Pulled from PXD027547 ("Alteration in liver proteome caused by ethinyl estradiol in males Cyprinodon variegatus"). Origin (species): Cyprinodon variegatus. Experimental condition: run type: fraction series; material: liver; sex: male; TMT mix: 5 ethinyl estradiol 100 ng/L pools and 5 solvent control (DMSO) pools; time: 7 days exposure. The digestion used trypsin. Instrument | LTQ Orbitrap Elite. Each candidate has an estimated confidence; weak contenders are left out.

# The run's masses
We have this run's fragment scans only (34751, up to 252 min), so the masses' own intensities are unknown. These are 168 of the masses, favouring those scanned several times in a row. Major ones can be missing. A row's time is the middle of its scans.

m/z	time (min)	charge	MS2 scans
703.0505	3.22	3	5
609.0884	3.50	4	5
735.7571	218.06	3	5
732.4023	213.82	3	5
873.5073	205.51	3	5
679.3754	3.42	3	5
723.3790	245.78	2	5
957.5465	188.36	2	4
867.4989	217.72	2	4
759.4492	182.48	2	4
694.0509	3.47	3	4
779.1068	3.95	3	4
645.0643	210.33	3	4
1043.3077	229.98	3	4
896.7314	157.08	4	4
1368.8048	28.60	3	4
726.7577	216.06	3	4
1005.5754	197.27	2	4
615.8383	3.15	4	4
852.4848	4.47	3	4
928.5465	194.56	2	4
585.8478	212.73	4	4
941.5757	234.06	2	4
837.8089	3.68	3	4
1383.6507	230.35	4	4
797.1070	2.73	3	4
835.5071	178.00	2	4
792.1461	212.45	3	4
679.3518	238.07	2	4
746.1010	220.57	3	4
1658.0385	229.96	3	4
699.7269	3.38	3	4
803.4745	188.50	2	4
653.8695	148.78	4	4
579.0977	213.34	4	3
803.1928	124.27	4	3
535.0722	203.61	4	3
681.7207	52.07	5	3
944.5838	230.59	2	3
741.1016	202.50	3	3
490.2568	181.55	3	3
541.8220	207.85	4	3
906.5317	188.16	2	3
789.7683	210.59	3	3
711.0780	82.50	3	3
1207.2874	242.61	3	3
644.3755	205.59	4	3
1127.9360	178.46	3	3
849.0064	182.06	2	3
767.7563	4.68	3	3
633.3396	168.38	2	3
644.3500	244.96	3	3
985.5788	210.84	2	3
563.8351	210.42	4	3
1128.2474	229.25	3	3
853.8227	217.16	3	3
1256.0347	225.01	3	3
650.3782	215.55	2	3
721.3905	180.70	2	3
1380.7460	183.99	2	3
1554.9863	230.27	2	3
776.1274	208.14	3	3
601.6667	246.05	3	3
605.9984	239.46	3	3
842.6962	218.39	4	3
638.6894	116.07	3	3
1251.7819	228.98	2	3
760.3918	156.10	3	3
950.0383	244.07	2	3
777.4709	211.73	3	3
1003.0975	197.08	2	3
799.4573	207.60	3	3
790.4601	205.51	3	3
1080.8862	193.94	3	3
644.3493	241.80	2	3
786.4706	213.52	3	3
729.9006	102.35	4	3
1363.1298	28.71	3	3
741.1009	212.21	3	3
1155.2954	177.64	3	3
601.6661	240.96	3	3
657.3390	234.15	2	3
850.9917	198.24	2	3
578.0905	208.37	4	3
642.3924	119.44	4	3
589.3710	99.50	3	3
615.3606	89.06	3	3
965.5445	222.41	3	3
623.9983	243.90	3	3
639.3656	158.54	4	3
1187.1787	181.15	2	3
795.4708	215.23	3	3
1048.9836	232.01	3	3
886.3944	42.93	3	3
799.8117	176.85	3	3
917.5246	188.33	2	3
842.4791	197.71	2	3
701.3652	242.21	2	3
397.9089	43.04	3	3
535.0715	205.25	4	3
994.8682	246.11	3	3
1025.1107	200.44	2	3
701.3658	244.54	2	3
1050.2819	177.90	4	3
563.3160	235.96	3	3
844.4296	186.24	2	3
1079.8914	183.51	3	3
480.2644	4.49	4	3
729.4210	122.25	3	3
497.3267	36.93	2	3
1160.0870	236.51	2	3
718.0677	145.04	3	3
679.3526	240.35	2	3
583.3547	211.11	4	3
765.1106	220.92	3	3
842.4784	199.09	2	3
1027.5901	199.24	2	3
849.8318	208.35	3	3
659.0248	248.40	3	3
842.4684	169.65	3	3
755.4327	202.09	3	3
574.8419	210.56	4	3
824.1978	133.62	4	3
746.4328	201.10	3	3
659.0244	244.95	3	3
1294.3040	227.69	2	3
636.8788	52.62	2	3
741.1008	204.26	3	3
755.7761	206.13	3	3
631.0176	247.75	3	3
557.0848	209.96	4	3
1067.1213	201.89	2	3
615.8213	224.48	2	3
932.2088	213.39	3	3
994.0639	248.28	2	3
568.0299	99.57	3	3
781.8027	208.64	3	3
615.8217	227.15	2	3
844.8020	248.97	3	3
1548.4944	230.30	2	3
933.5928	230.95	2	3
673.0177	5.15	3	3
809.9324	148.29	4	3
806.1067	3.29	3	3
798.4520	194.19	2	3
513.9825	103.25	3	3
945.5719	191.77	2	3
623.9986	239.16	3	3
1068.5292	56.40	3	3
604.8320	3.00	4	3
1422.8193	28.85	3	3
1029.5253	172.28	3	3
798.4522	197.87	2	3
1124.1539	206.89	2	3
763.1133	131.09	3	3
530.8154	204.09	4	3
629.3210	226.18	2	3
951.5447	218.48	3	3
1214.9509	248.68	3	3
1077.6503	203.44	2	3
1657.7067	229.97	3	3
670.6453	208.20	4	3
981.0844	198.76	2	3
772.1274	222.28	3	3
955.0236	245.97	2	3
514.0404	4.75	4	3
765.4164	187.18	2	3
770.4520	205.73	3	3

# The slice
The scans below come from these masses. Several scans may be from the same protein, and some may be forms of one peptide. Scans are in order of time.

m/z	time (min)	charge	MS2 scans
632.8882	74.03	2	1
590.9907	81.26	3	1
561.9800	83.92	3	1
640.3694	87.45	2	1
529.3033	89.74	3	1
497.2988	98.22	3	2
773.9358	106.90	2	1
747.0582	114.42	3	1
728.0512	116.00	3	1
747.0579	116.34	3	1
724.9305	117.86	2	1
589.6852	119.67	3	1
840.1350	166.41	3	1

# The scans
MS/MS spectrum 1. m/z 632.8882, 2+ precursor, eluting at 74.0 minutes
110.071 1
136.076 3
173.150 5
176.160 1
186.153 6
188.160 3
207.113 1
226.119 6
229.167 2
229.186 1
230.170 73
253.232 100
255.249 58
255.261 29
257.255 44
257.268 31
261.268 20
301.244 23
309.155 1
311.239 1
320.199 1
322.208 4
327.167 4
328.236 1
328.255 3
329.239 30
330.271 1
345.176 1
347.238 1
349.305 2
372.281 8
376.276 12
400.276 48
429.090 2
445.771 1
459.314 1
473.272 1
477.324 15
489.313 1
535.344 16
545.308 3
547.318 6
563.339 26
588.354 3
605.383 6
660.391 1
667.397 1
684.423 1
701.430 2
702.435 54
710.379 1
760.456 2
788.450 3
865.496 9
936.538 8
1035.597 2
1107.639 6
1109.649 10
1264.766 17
Best hit: (+229.16)-VAYPQTK(+229.16)
Estimated confidence: secure, 99%
Next best: n/a
Source protein: Hemoglobin subunit alpha-B-like (A0A3Q2FW46) (or a close relative)
Assigned peaks: y1 at 376.276, y2 at 477.324, y3 at 605.383, y4 at 702.435, y5 at 865.496, y6 at 936.538, b1 at 329.239, b2 at 400.276, b3 at 563.339, b4 at 660.391, b5 at 788.450, y2-H2O at 459.314, y3-NH3 at 588.354, y4-H2O at 684.423, a1 at 301.244, a2 at 372.281, a3 at 535.344, a5 at 760.456, prec at 1264.766, int(PQT-H2O) at 309.155, int(PQT) at 327.167, immonium Y at 136.076, whole tag at 230.170

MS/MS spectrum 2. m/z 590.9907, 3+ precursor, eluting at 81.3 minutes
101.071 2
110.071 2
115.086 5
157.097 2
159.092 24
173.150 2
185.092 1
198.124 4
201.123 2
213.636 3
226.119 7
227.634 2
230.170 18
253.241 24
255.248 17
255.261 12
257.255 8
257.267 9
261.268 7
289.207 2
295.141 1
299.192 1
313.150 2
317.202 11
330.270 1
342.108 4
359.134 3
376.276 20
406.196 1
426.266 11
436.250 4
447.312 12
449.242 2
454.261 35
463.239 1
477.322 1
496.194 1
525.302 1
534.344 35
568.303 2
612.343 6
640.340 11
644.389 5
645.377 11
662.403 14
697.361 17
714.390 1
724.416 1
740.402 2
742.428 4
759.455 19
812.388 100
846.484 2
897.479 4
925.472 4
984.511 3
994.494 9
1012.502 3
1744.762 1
Best hit: (+229.16)-SHWGDLSPQSAK(+229.16)
Estimated confidence: secure, 99%
Next best: n/a
Source protein: Hemoglobin subunit alpha-B-like (A0A3Q2FW46) (or a close relative)
Assigned peaks: y1 at 376.276, y2 at 447.312, y3 at 534.344, y4 at 662.403, y5 at 759.455, y6 at 846.484, b1 at 317.202, b2 at 454.261, b2 2+ at 227.634, b3 at 640.340, b4 at 697.361, b5 at 812.388, b6 at 925.472, b6 2+ at 463.239, b7 at 1012.502, y4-H2O at 644.389, y4-NH3 at 645.377, y5-NH3 at 742.428, b2-H2O at 436.250, b7-H2O at 994.494, a1 at 289.207, a2 at 426.266, a3 at 612.343, a6 at 897.479, a7 at 984.511, int(SP-CO) at 157.097, int(SP) at 185.092, int(PQ-CO) at 198.124, int(LS) at 201.123, int(PQ) at 226.119, int(SPQ-H2O) at 295.141, int(SPQ) at 313.150, int(WGD) at 359.134, int(HWGD) at 496.194, immonium Q at 101.071, immonium H at 110.071, immonium W at 159.092, whole tag at 230.170

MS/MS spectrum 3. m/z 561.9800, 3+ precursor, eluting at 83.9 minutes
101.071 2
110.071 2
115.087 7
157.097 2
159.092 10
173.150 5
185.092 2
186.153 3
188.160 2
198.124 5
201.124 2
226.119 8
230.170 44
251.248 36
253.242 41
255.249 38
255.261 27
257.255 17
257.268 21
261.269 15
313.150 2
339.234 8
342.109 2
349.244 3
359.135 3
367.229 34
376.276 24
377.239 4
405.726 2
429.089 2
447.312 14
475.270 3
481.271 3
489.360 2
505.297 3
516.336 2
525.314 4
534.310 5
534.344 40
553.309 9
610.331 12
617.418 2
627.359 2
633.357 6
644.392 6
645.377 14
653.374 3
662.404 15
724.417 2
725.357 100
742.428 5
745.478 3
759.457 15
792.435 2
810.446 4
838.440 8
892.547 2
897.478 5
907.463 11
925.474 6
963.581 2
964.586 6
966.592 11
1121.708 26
Relative to scan 2, the neutral mass is about 87.03 Da lighter. Recurring here: scan 2's y1, y2, y3, y4 and y5. Moved by the same mass: that scan's b2 to 367.229 (b1 here), b3 to 553.309 (b2 here), b4 to 610.331 (b3 here), b5 to 725.357 (b4 here), b6 to 838.440 (b5 here).
Best hit: (+229.16)-HWGDLSPQSAK(+229.16)
Estimated confidence: secure, 99%
Next best: n/a
Source protein: Hemoglobin subunit alpha-B-like (A0A3Q2FW46) (or a close relative)
Assigned peaks: y1 at 376.276, y2 at 447.312, y3 at 534.344, y4 at 662.404, y5 at 759.457, b1 at 367.229, b2 at 553.309, b3 at 610.331, b4 at 725.357, b5 at 838.440, b6 at 925.474, y3-H2O at 516.336, y4-H2O at 644.392, y4-NH3 at 645.377, y5-NH3 at 742.428, b6-H2O at 907.463, a1 at 339.234, a2 at 525.314, a5 at 810.446, a6 at 897.478, int(SP-CO) at 157.097, int(SP) at 185.092, int(PQ-CO) at 198.124, int(LS) at 201.124, int(PQ) at 226.119, int(SPQ) at 313.150, int(WGD) at 359.135, immonium Q at 101.071, immonium H at 110.071, immonium W at 159.092, whole tag at 230.170

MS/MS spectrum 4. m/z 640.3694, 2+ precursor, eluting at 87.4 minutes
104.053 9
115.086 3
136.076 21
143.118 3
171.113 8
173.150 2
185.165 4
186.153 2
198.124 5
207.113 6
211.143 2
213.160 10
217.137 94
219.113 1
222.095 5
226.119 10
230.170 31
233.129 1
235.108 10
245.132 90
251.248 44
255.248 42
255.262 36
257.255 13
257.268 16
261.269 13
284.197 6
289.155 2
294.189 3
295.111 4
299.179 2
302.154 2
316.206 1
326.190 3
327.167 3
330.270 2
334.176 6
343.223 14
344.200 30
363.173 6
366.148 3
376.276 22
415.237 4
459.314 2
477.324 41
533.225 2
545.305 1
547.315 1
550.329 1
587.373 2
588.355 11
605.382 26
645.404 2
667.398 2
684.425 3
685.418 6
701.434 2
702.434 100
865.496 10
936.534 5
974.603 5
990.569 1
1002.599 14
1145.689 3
Compared with scan 1, the neutral mass is about 14.96 Da heavier. Recurring here: that scan's y1, y2, y3, y4, y5 and y6. Shifted by that mass: that scan's b1 to 344.200 (b3 here), b2 to 415.237 (b4 here).
Best hit: MLVAYPQTK(+229.16)
Estimated confidence: secure, 99%
Next best: n/a
Source protein: Hemoglobin subunit alpha-B-like (A0A3Q2FW46) (or a close relative)
Assigned peaks: y1 at 376.276, y2 at 477.324, y3 at 605.382, y4 at 702.434, y5 at 865.496, y6 at 936.534, b2 at 245.132, b3 at 344.200, b4 at 415.237, y2-H2O at 459.314, y3-H2O at 587.373, y3-NH3 at 588.355, y4-H2O at 684.425, b3-H2O at 326.190, a2 at 217.137, a3 at 316.206, int(VA-CO) at 143.118, int(VA) at 171.113, int(LV-CO) at 185.165, int(PQ-CO) at 198.124, int(AY-CO) at 207.113, int(LV) at 213.160, int(PQ) at 226.119, int(AY) at 235.108, int(LVA) at 284.197, int(PQT) at 327.167, int(VAY) at 334.176, immonium M at 104.053, immonium Y at 136.076, whole tag at 230.170

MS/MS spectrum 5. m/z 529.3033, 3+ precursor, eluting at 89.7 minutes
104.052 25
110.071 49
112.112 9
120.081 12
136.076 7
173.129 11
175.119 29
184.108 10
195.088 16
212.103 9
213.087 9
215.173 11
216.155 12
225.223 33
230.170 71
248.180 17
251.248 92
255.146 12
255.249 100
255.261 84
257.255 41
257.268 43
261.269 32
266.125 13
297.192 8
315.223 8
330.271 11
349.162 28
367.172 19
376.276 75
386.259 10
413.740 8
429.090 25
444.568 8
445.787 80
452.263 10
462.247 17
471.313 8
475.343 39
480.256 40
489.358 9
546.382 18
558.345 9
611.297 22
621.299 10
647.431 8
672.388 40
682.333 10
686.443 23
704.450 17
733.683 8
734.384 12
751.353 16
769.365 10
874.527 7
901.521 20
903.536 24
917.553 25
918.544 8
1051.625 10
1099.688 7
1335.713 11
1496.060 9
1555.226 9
Best hit: HGATIMASLGTAVK(+229.16)
Estimated confidence: secure, 99%
Next best: n/a
Source protein: Hemoglobin subunit alpha-B-like (A0A3Q2FW46) (or a close relative)
Assigned peaks: y1 at 376.276, y2 at 475.343, y3 at 546.382, y4 at 647.431, y5 at 704.450, b2 at 195.088, b3 at 266.125, b4 at 367.172, b5 at 480.256, b6 at 611.297, b7 at 682.333, b8 at 769.365, y5-H2O at 686.443, b4-H2O at 349.162, b5-H2O at 462.247, b8-H2O at 751.353, a5 at 452.263, immonium M at 104.052, immonium H at 110.071, whole tag at 230.170

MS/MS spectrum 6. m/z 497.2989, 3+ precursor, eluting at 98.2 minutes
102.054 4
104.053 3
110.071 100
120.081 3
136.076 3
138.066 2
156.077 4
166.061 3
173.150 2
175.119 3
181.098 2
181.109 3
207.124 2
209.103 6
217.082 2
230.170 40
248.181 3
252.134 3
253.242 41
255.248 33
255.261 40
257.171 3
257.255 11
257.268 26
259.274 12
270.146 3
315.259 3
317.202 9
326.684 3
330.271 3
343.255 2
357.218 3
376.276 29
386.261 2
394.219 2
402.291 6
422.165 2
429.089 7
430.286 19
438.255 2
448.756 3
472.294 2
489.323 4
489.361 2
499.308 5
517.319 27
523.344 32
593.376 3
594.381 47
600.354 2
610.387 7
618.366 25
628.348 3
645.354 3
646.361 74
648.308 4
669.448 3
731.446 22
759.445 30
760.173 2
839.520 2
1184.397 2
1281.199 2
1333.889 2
Best hit: (+229.16)-SLSELHAFK(+229.16)
Estimated confidence: secure, 99%
Next best: n/a
Source protein: Hemoglobin subunit alpha-B-like (A0A3Q2FW46) (or a close relative)
Assigned peaks: y1 at 376.276, y2 at 523.344, y3 at 594.381, y4 at 731.446, b1 at 317.202, b2 at 430.286, b3 at 517.319, b4 at 646.361, b5 at 759.445, b6 2+ at 448.756, b3-H2O at 499.308, b4-H2O at 628.348, a2 at 402.291, a3 at 489.323, a4 at 618.366, int(HA-CO) at 181.109, int(HA) at 209.103, int(SE) at 217.082, immonium E at 102.054, immonium H at 110.071, immonium F at 120.081, whole tag at 230.170

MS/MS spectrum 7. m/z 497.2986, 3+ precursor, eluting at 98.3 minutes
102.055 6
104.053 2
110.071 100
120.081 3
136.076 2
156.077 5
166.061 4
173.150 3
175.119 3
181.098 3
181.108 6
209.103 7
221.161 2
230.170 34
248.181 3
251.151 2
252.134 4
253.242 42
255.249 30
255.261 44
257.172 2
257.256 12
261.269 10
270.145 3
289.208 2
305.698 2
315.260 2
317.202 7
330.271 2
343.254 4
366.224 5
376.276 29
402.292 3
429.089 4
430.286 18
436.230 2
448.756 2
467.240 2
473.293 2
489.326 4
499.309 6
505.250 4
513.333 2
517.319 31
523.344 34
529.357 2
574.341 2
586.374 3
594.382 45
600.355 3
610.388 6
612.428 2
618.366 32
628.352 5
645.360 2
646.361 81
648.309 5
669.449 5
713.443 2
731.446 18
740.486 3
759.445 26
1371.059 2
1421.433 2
Same precursor as scan 6 and at about the same time. Shared peaks include scan 6's b3, b4, b5, b6 2+, y1, y2, y3 and y4.
Best hit: (+229.16)-SLSELHAFK(+229.16)
Estimated confidence: secure, 99%
Next best: n/a
Source protein: Hemoglobin subunit alpha-B-like (A0A3Q2FW46) (or a close relative)
Assigned peaks: y1 at 376.276, y2 at 523.344, y3 at 594.382, y4 at 731.446, y4 2+ at 366.224, b1 at 317.202, b2 at 430.286, b3 at 517.319, b4 at 646.361, b5 at 759.445, b6 2+ at 448.756, b3-H2O at 499.309, b4-H2O at 628.352, a1 at 289.208, a2 at 402.292, a3 at 489.326, a4 at 618.366, int(HA-CO) at 181.108, int(HA) at 209.103, int(LH) at 251.151, immonium E at 102.055, immonium H at 110.071, immonium F at 120.081, whole tag at 230.170

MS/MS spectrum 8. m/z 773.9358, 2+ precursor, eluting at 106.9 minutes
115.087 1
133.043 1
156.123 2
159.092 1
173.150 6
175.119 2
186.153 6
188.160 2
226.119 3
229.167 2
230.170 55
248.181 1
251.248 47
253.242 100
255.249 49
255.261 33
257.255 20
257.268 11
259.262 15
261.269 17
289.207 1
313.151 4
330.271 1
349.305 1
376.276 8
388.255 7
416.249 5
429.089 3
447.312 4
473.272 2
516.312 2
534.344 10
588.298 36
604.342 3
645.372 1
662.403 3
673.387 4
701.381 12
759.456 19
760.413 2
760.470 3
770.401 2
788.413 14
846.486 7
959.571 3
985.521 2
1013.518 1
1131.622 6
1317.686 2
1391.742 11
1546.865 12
Against scan 3, the neutral mass is about 137.06 Da lighter. Shared peaks include scan 3's y1, y2, y3, y4 and y5. Shifted by that mass: that scan's b2 to 416.249 (b1 here), b3 to 473.272 (b2 here), b4 to 588.298 (b3 here), b5 to 701.381 (b4 here), b6 to 788.413 (b5 here).
Best hit: (+229.16)-WGDLSPQSAK(+229.16)
Estimated confidence: secure, 99%
Next best: n/a
Source protein: Hemoglobin subunit alpha-B-like (A0A3Q2FW46) (or a close relative)
Assigned peaks: y1 at 376.276, y2 at 447.312, y3 at 534.344, y4 at 662.403, y5 at 759.456, y6 at 846.486, y7 at 959.571, y9 at 1131.622, b1 at 416.249, b2 at 473.272, b3 at 588.298, b4 at 701.381, b5 at 788.413, b7 at 1013.518, y4-NH3 at 645.372, b5-H2O at 770.401, a1 at 388.255, a4 at 673.387, a5 at 760.413, prec at 1546.865, int(SPQ) at 313.151, immonium W at 159.092, whole tag at 230.170

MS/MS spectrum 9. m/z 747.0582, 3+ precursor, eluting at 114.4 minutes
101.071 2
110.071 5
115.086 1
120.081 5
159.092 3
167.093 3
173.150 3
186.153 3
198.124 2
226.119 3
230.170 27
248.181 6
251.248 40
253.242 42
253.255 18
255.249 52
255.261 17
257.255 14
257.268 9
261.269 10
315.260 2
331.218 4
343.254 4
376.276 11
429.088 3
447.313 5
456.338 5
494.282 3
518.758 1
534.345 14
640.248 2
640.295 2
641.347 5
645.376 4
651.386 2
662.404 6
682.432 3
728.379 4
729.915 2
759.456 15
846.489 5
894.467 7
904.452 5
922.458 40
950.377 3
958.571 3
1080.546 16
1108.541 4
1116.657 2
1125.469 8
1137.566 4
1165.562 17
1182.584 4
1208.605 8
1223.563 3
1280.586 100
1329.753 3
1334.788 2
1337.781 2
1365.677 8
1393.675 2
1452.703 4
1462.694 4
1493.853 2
Against scan 2, this peptide measures about 468.20 Da heavier. Recurring here: scan 2's y1, y2, y3, y4, y5 and y6. Moved by the same mass: scan 2's b2 to 922.458 (b5 here), b3 to 1108.541 (b6 here), b4 to 1165.562 (b7 here), b5 to 1280.586 (b8 here), b6 to 1393.675 (b9 here).
Best hit: (+229.16)-TYFSH(+57.02)WGDLSPQSAK(+229.16)
Estimated confidence: probable, 90%
Next best: n/a
Source protein: Hemoglobin subunit alpha-B-like (A0A3Q2FW46) (or a close relative)
Assigned peaks: y1 at 376.276, y2 at 447.313, y3 at 534.345, y4 at 662.404, y5 at 759.456, y6 at 846.489, b1 at 331.218, b2 at 494.282, b3 at 641.347, b4 at 728.379, b5 at 922.458, b6 at 1108.541, b7 at 1165.562, b8 at 1280.586, b9 at 1393.675, y4-NH3 at 645.376, b5-H2O at 904.452, b10-H2O at 1462.694, a5 at 894.467, a6 at 1080.546, a7 at 1137.566, a9 at 1365.677, int(PQ-CO) at 198.124, int(PQ) at 226.119, immonium Q at 101.071, immonium H at 110.071, immonium F at 120.081, immonium W at 159.092, whole tag at 230.170

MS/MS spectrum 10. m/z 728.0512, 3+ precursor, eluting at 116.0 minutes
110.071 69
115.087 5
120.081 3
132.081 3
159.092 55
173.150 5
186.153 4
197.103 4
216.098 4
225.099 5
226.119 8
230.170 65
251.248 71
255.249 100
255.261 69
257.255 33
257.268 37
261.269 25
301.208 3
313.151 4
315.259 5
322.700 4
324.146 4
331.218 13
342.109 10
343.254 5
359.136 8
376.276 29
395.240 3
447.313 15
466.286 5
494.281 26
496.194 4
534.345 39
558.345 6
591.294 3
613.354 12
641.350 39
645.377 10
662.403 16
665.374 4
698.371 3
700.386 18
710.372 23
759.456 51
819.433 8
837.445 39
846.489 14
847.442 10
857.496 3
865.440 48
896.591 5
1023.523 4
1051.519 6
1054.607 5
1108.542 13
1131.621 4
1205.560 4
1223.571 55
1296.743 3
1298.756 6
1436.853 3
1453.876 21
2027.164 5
Against scan 9, the neutral mass is about 57.02 Da lighter. Recurring here: scan 9's b2, b3, y1, y2, y3, y4, y5 and y6. Moved by the same mass: that scan's b5 to 865.440, b6 to 1051.519, b7 to 1108.542, b8 to 1223.571.
Best hit: (+229.16)-TYFSHWGDLSPQSAK(+229.16)
Estimated confidence: secure, 99%
Next best: n/a
Source protein: Hemoglobin subunit alpha-B-like (A0A3Q2FW46) (or a close relative)
Assigned peaks: y1 at 376.276, y2 at 447.313, y3 at 534.345, y4 at 662.403, y5 at 759.456, y6 at 846.489, y9 at 1131.621, b1 at 331.218, b2 at 494.281, b3 at 641.350, b5 at 865.440, b6 at 1051.519, b7 at 1108.542, b8 at 1223.571, y4-NH3 at 645.377, y4-H2O 2+ at 322.700, b4-H2O at 710.372, b8-H2O at 1205.560, a2 at 466.286, a3 at 613.354, a5 at 837.445, a6 at 1023.523, int(SH-CO) at 197.103, int(QS) at 216.098, int(SH) at 225.099, int(PQ) at 226.119, int(SPQ) at 313.151, int(HW) at 324.146, int(WGD) at 359.136, int(HWGD) at 496.194, immonium H at 110.071, immonium F at 120.081, immonium W at 159.092, whole tag at 230.170

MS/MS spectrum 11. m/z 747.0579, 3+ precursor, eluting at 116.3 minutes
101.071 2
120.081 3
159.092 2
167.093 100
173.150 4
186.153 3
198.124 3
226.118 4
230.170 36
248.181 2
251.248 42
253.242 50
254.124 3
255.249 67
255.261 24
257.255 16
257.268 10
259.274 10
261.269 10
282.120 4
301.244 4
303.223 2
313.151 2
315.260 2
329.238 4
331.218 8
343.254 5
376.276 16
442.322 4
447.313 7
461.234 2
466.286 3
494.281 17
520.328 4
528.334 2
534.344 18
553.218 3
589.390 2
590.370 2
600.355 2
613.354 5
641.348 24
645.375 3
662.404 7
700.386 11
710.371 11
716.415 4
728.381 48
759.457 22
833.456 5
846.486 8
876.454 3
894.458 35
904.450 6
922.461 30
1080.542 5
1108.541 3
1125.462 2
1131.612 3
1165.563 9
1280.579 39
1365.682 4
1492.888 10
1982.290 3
The same precursor as scan 9, but 2 min later. Shared peaks include that scan's b7, b8, y1, y2, y3, y4, y5 and y6.
Best hit: (+229.16)-TYFSH(+57.02)WGDLSPQSAK(+229.16)
Estimated confidence: probable, 90%
Next best: n/a
Source protein: Hemoglobin subunit alpha-B-like (A0A3Q2FW46) (or a close relative)
Assigned peaks: y1 at 376.276, y2 at 447.313, y3 at 534.344, y4 at 662.404, y5 at 759.457, y6 at 846.486, y9 at 1131.612, b1 at 331.218, b2 at 494.281, b3 at 641.348, b4 at 728.381, b5 at 922.461, b6 at 1108.541, b7 at 1165.563, b8 at 1280.579, y4-NH3 at 645.375, b4-H2O at 710.371, b5-H2O at 904.450, a1 at 303.223, a2 at 466.286, a3 at 613.354, a4 at 700.386, a6 at 1080.542, int(SPQ) at 313.151, int(H(+57.02)WGD) at 553.218, immonium Q at 101.071, immonium F at 120.081, immonium W at 159.092, whole tag at 230.170

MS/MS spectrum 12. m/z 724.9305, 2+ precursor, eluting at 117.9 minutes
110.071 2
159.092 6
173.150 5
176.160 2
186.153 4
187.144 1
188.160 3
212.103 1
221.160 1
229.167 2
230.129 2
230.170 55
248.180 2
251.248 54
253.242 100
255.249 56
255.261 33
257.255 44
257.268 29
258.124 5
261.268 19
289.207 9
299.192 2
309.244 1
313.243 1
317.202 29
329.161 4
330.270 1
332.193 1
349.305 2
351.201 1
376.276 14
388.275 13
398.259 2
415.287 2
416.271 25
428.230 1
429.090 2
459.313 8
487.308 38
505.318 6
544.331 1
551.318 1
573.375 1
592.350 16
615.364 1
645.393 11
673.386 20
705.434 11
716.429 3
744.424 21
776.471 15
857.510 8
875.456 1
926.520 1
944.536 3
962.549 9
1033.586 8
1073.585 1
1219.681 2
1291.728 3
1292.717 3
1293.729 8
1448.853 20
Best hit: (+229.16)-SVAWALSEK(+229.16)
Estimated confidence: secure, 99%
Next best: n/a
Source protein: Hemoglobin subunit alpha-B-like (A0A3Q2FW46) (or a close relative)
Assigned peaks: y1 at 376.276, y2 at 505.318, y3 at 592.350, y4 at 705.434, y5 at 776.471, y6 at 962.549, y7 at 1033.586, b1 at 317.202, b2 at 416.271, b3 at 487.308, b4 at 673.386, b5 at 744.424, b6 at 857.510, b7 at 944.536, b8 at 1073.585, b2-H2O at 398.259, a1 at 289.207, a2 at 388.275, a3 at 459.313, a4 at 645.393, a5 at 716.429, prec at 1448.853, int(AWA) at 329.161, int(VAWA) at 428.230, immonium W at 159.092, whole tag at 230.170

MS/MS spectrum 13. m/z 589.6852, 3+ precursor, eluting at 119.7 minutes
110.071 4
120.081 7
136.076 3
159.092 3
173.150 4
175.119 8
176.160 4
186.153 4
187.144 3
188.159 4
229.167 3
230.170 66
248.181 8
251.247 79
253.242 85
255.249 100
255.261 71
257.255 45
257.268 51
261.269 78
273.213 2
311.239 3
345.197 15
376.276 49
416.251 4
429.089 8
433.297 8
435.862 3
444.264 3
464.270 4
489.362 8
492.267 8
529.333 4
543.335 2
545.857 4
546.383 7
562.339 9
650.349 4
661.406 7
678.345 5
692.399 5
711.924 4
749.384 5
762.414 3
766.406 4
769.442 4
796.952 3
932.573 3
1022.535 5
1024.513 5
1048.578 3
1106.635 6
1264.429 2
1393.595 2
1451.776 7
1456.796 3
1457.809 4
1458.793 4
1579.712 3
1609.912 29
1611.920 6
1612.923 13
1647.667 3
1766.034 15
Best hit: (+229.16)-DFWAK(+229.16)VEGK(+229.16)
Estimated confidence: probable, 90%
Next best: n/a
Source protein: Hemoglobin subunit alpha-B-like (A0A3Q2FW46) (or a close relative)
Assigned peaks: y1 at 376.276, y2 at 433.297, y3 at 562.339, y4 at 661.406, y8 2+ at 711.924, b1 at 345.197, b2 at 492.267, b3 at 678.345, b4 at 749.384, b5 at 1106.635, a2 at 464.270, a3 at 650.349, immonium F at 120.081, immonium W at 159.092, whole tag at 230.170

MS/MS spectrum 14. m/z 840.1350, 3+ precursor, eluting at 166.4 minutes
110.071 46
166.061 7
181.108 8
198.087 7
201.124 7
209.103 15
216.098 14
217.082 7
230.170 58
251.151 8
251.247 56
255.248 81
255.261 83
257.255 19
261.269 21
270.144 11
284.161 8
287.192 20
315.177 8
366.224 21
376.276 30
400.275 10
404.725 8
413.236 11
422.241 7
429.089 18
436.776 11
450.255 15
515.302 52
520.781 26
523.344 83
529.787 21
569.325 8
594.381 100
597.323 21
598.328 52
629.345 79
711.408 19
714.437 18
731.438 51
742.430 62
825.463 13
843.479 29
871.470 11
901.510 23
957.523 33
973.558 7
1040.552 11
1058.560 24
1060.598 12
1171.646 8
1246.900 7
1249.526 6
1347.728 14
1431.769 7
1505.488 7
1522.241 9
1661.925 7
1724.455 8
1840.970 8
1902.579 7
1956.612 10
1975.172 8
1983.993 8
Against scan 6, the neutral mass is about 1028.51 Da heavier. The peaks in common include scan 6's y1, y2, y3 and y4.
Best hit: (+229.16)-GIDNLTNTLSSLSELHAFK(+229.16)
Estimated confidence: secure, 99%
Next best: n/a
Source protein: Hemoglobin subunit alpha-B-like (A0A3Q2FW46) (or a close relative)
Assigned peaks: y1 at 376.276, y2 at 523.344, y3 at 594.381, y4 at 731.438, y4 2+ at 366.224, y6 at 973.558, y7 at 1060.598, b1 at 287.192, b2 at 400.275, b3 at 515.302, b4 at 629.345, b5 at 742.430, b6 at 843.479, b7 at 957.523, b8 at 1058.560, b9 at 1171.646, b6-H2O at 825.463, b8-H2O at 1040.552, a5 at 714.437, int(HA-CO) at 181.108, int(TN-H2O) at 198.087, int(LS) at 201.124, int(HA) at 209.103, int(TN) at 216.098, int(SE) at 217.082, int(LH) at 251.151, immonium H at 110.071, whole tag at 230.170

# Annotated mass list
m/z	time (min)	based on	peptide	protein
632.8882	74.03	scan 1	(+229.16)-VAYPQTK(+229.16)	Hemoglobin subunit alpha-B-like (A0A3Q2FW46) (or a close relative)
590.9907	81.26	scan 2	(+229.16)-SHWGDLSPQSAK(+229.16)	Hemoglobin subunit alpha-B-like (A0A3Q2FW46) (or a close relative)
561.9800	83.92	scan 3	(+229.16)-HWGDLSPQSAK(+229.16)	Hemoglobin subunit alpha-B-like (A0A3Q2FW46) (or a close relative)
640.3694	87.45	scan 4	MLVAYPQTK(+229.16)	Hemoglobin subunit alpha-B-like (A0A3Q2FW46) (or a close relative)
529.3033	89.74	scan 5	HGATIMASLGTAVK(+229.16)	Hemoglobin subunit alpha-B-like (A0A3Q2FW46) (or a close relative)
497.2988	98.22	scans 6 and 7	(+229.16)-SLSELHAFK(+229.16)	Hemoglobin subunit alpha-B-like (A0A3Q2FW46) (or a close relative)
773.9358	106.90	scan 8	(+229.16)-WGDLSPQSAK(+229.16)	Hemoglobin subunit alpha-B-like (A0A3Q2FW46) (or a close relative)
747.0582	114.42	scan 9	(+229.16)-TYFSH(+57.02)WGDLSPQSAK(+229.16)	Hemoglobin subunit alpha-B-like (A0A3Q2FW46) (or a close relative)
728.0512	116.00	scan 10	(+229.16)-TYFSHWGDLSPQSAK(+229.16)	Hemoglobin subunit alpha-B-like (A0A3Q2FW46) (or a close relative)
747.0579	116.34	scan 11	(+229.16)-TYFSH(+57.02)WGDLSPQSAK(+229.16)	Hemoglobin subunit alpha-B-like (A0A3Q2FW46) (or a close relative)
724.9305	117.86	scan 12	(+229.16)-SVAWALSEK(+229.16)	Hemoglobin subunit alpha-B-like (A0A3Q2FW46) (or a close relative)
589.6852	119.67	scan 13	(+229.16)-DFWAK(+229.16)VEGK(+229.16)	Hemoglobin subunit alpha-B-like (A0A3Q2FW46) (or a close relative)
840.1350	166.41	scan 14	(+229.16)-GIDNLTNTLSSLSELHAFK(+229.16)	Hemoglobin subunit alpha-B-like (A0A3Q2FW46) (or a close relative)

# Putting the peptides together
- Scans 1, 2, 3, 4, 5, 6, 7, 8, 9, 10, 11, 12, 13 and 14: 11 peptides of Hemoglobin subunit alpha-B-like (A0A3Q2FW46). These scans cover residues 13-21, 33-56, 60-92 and 133-141 of its 143 residues.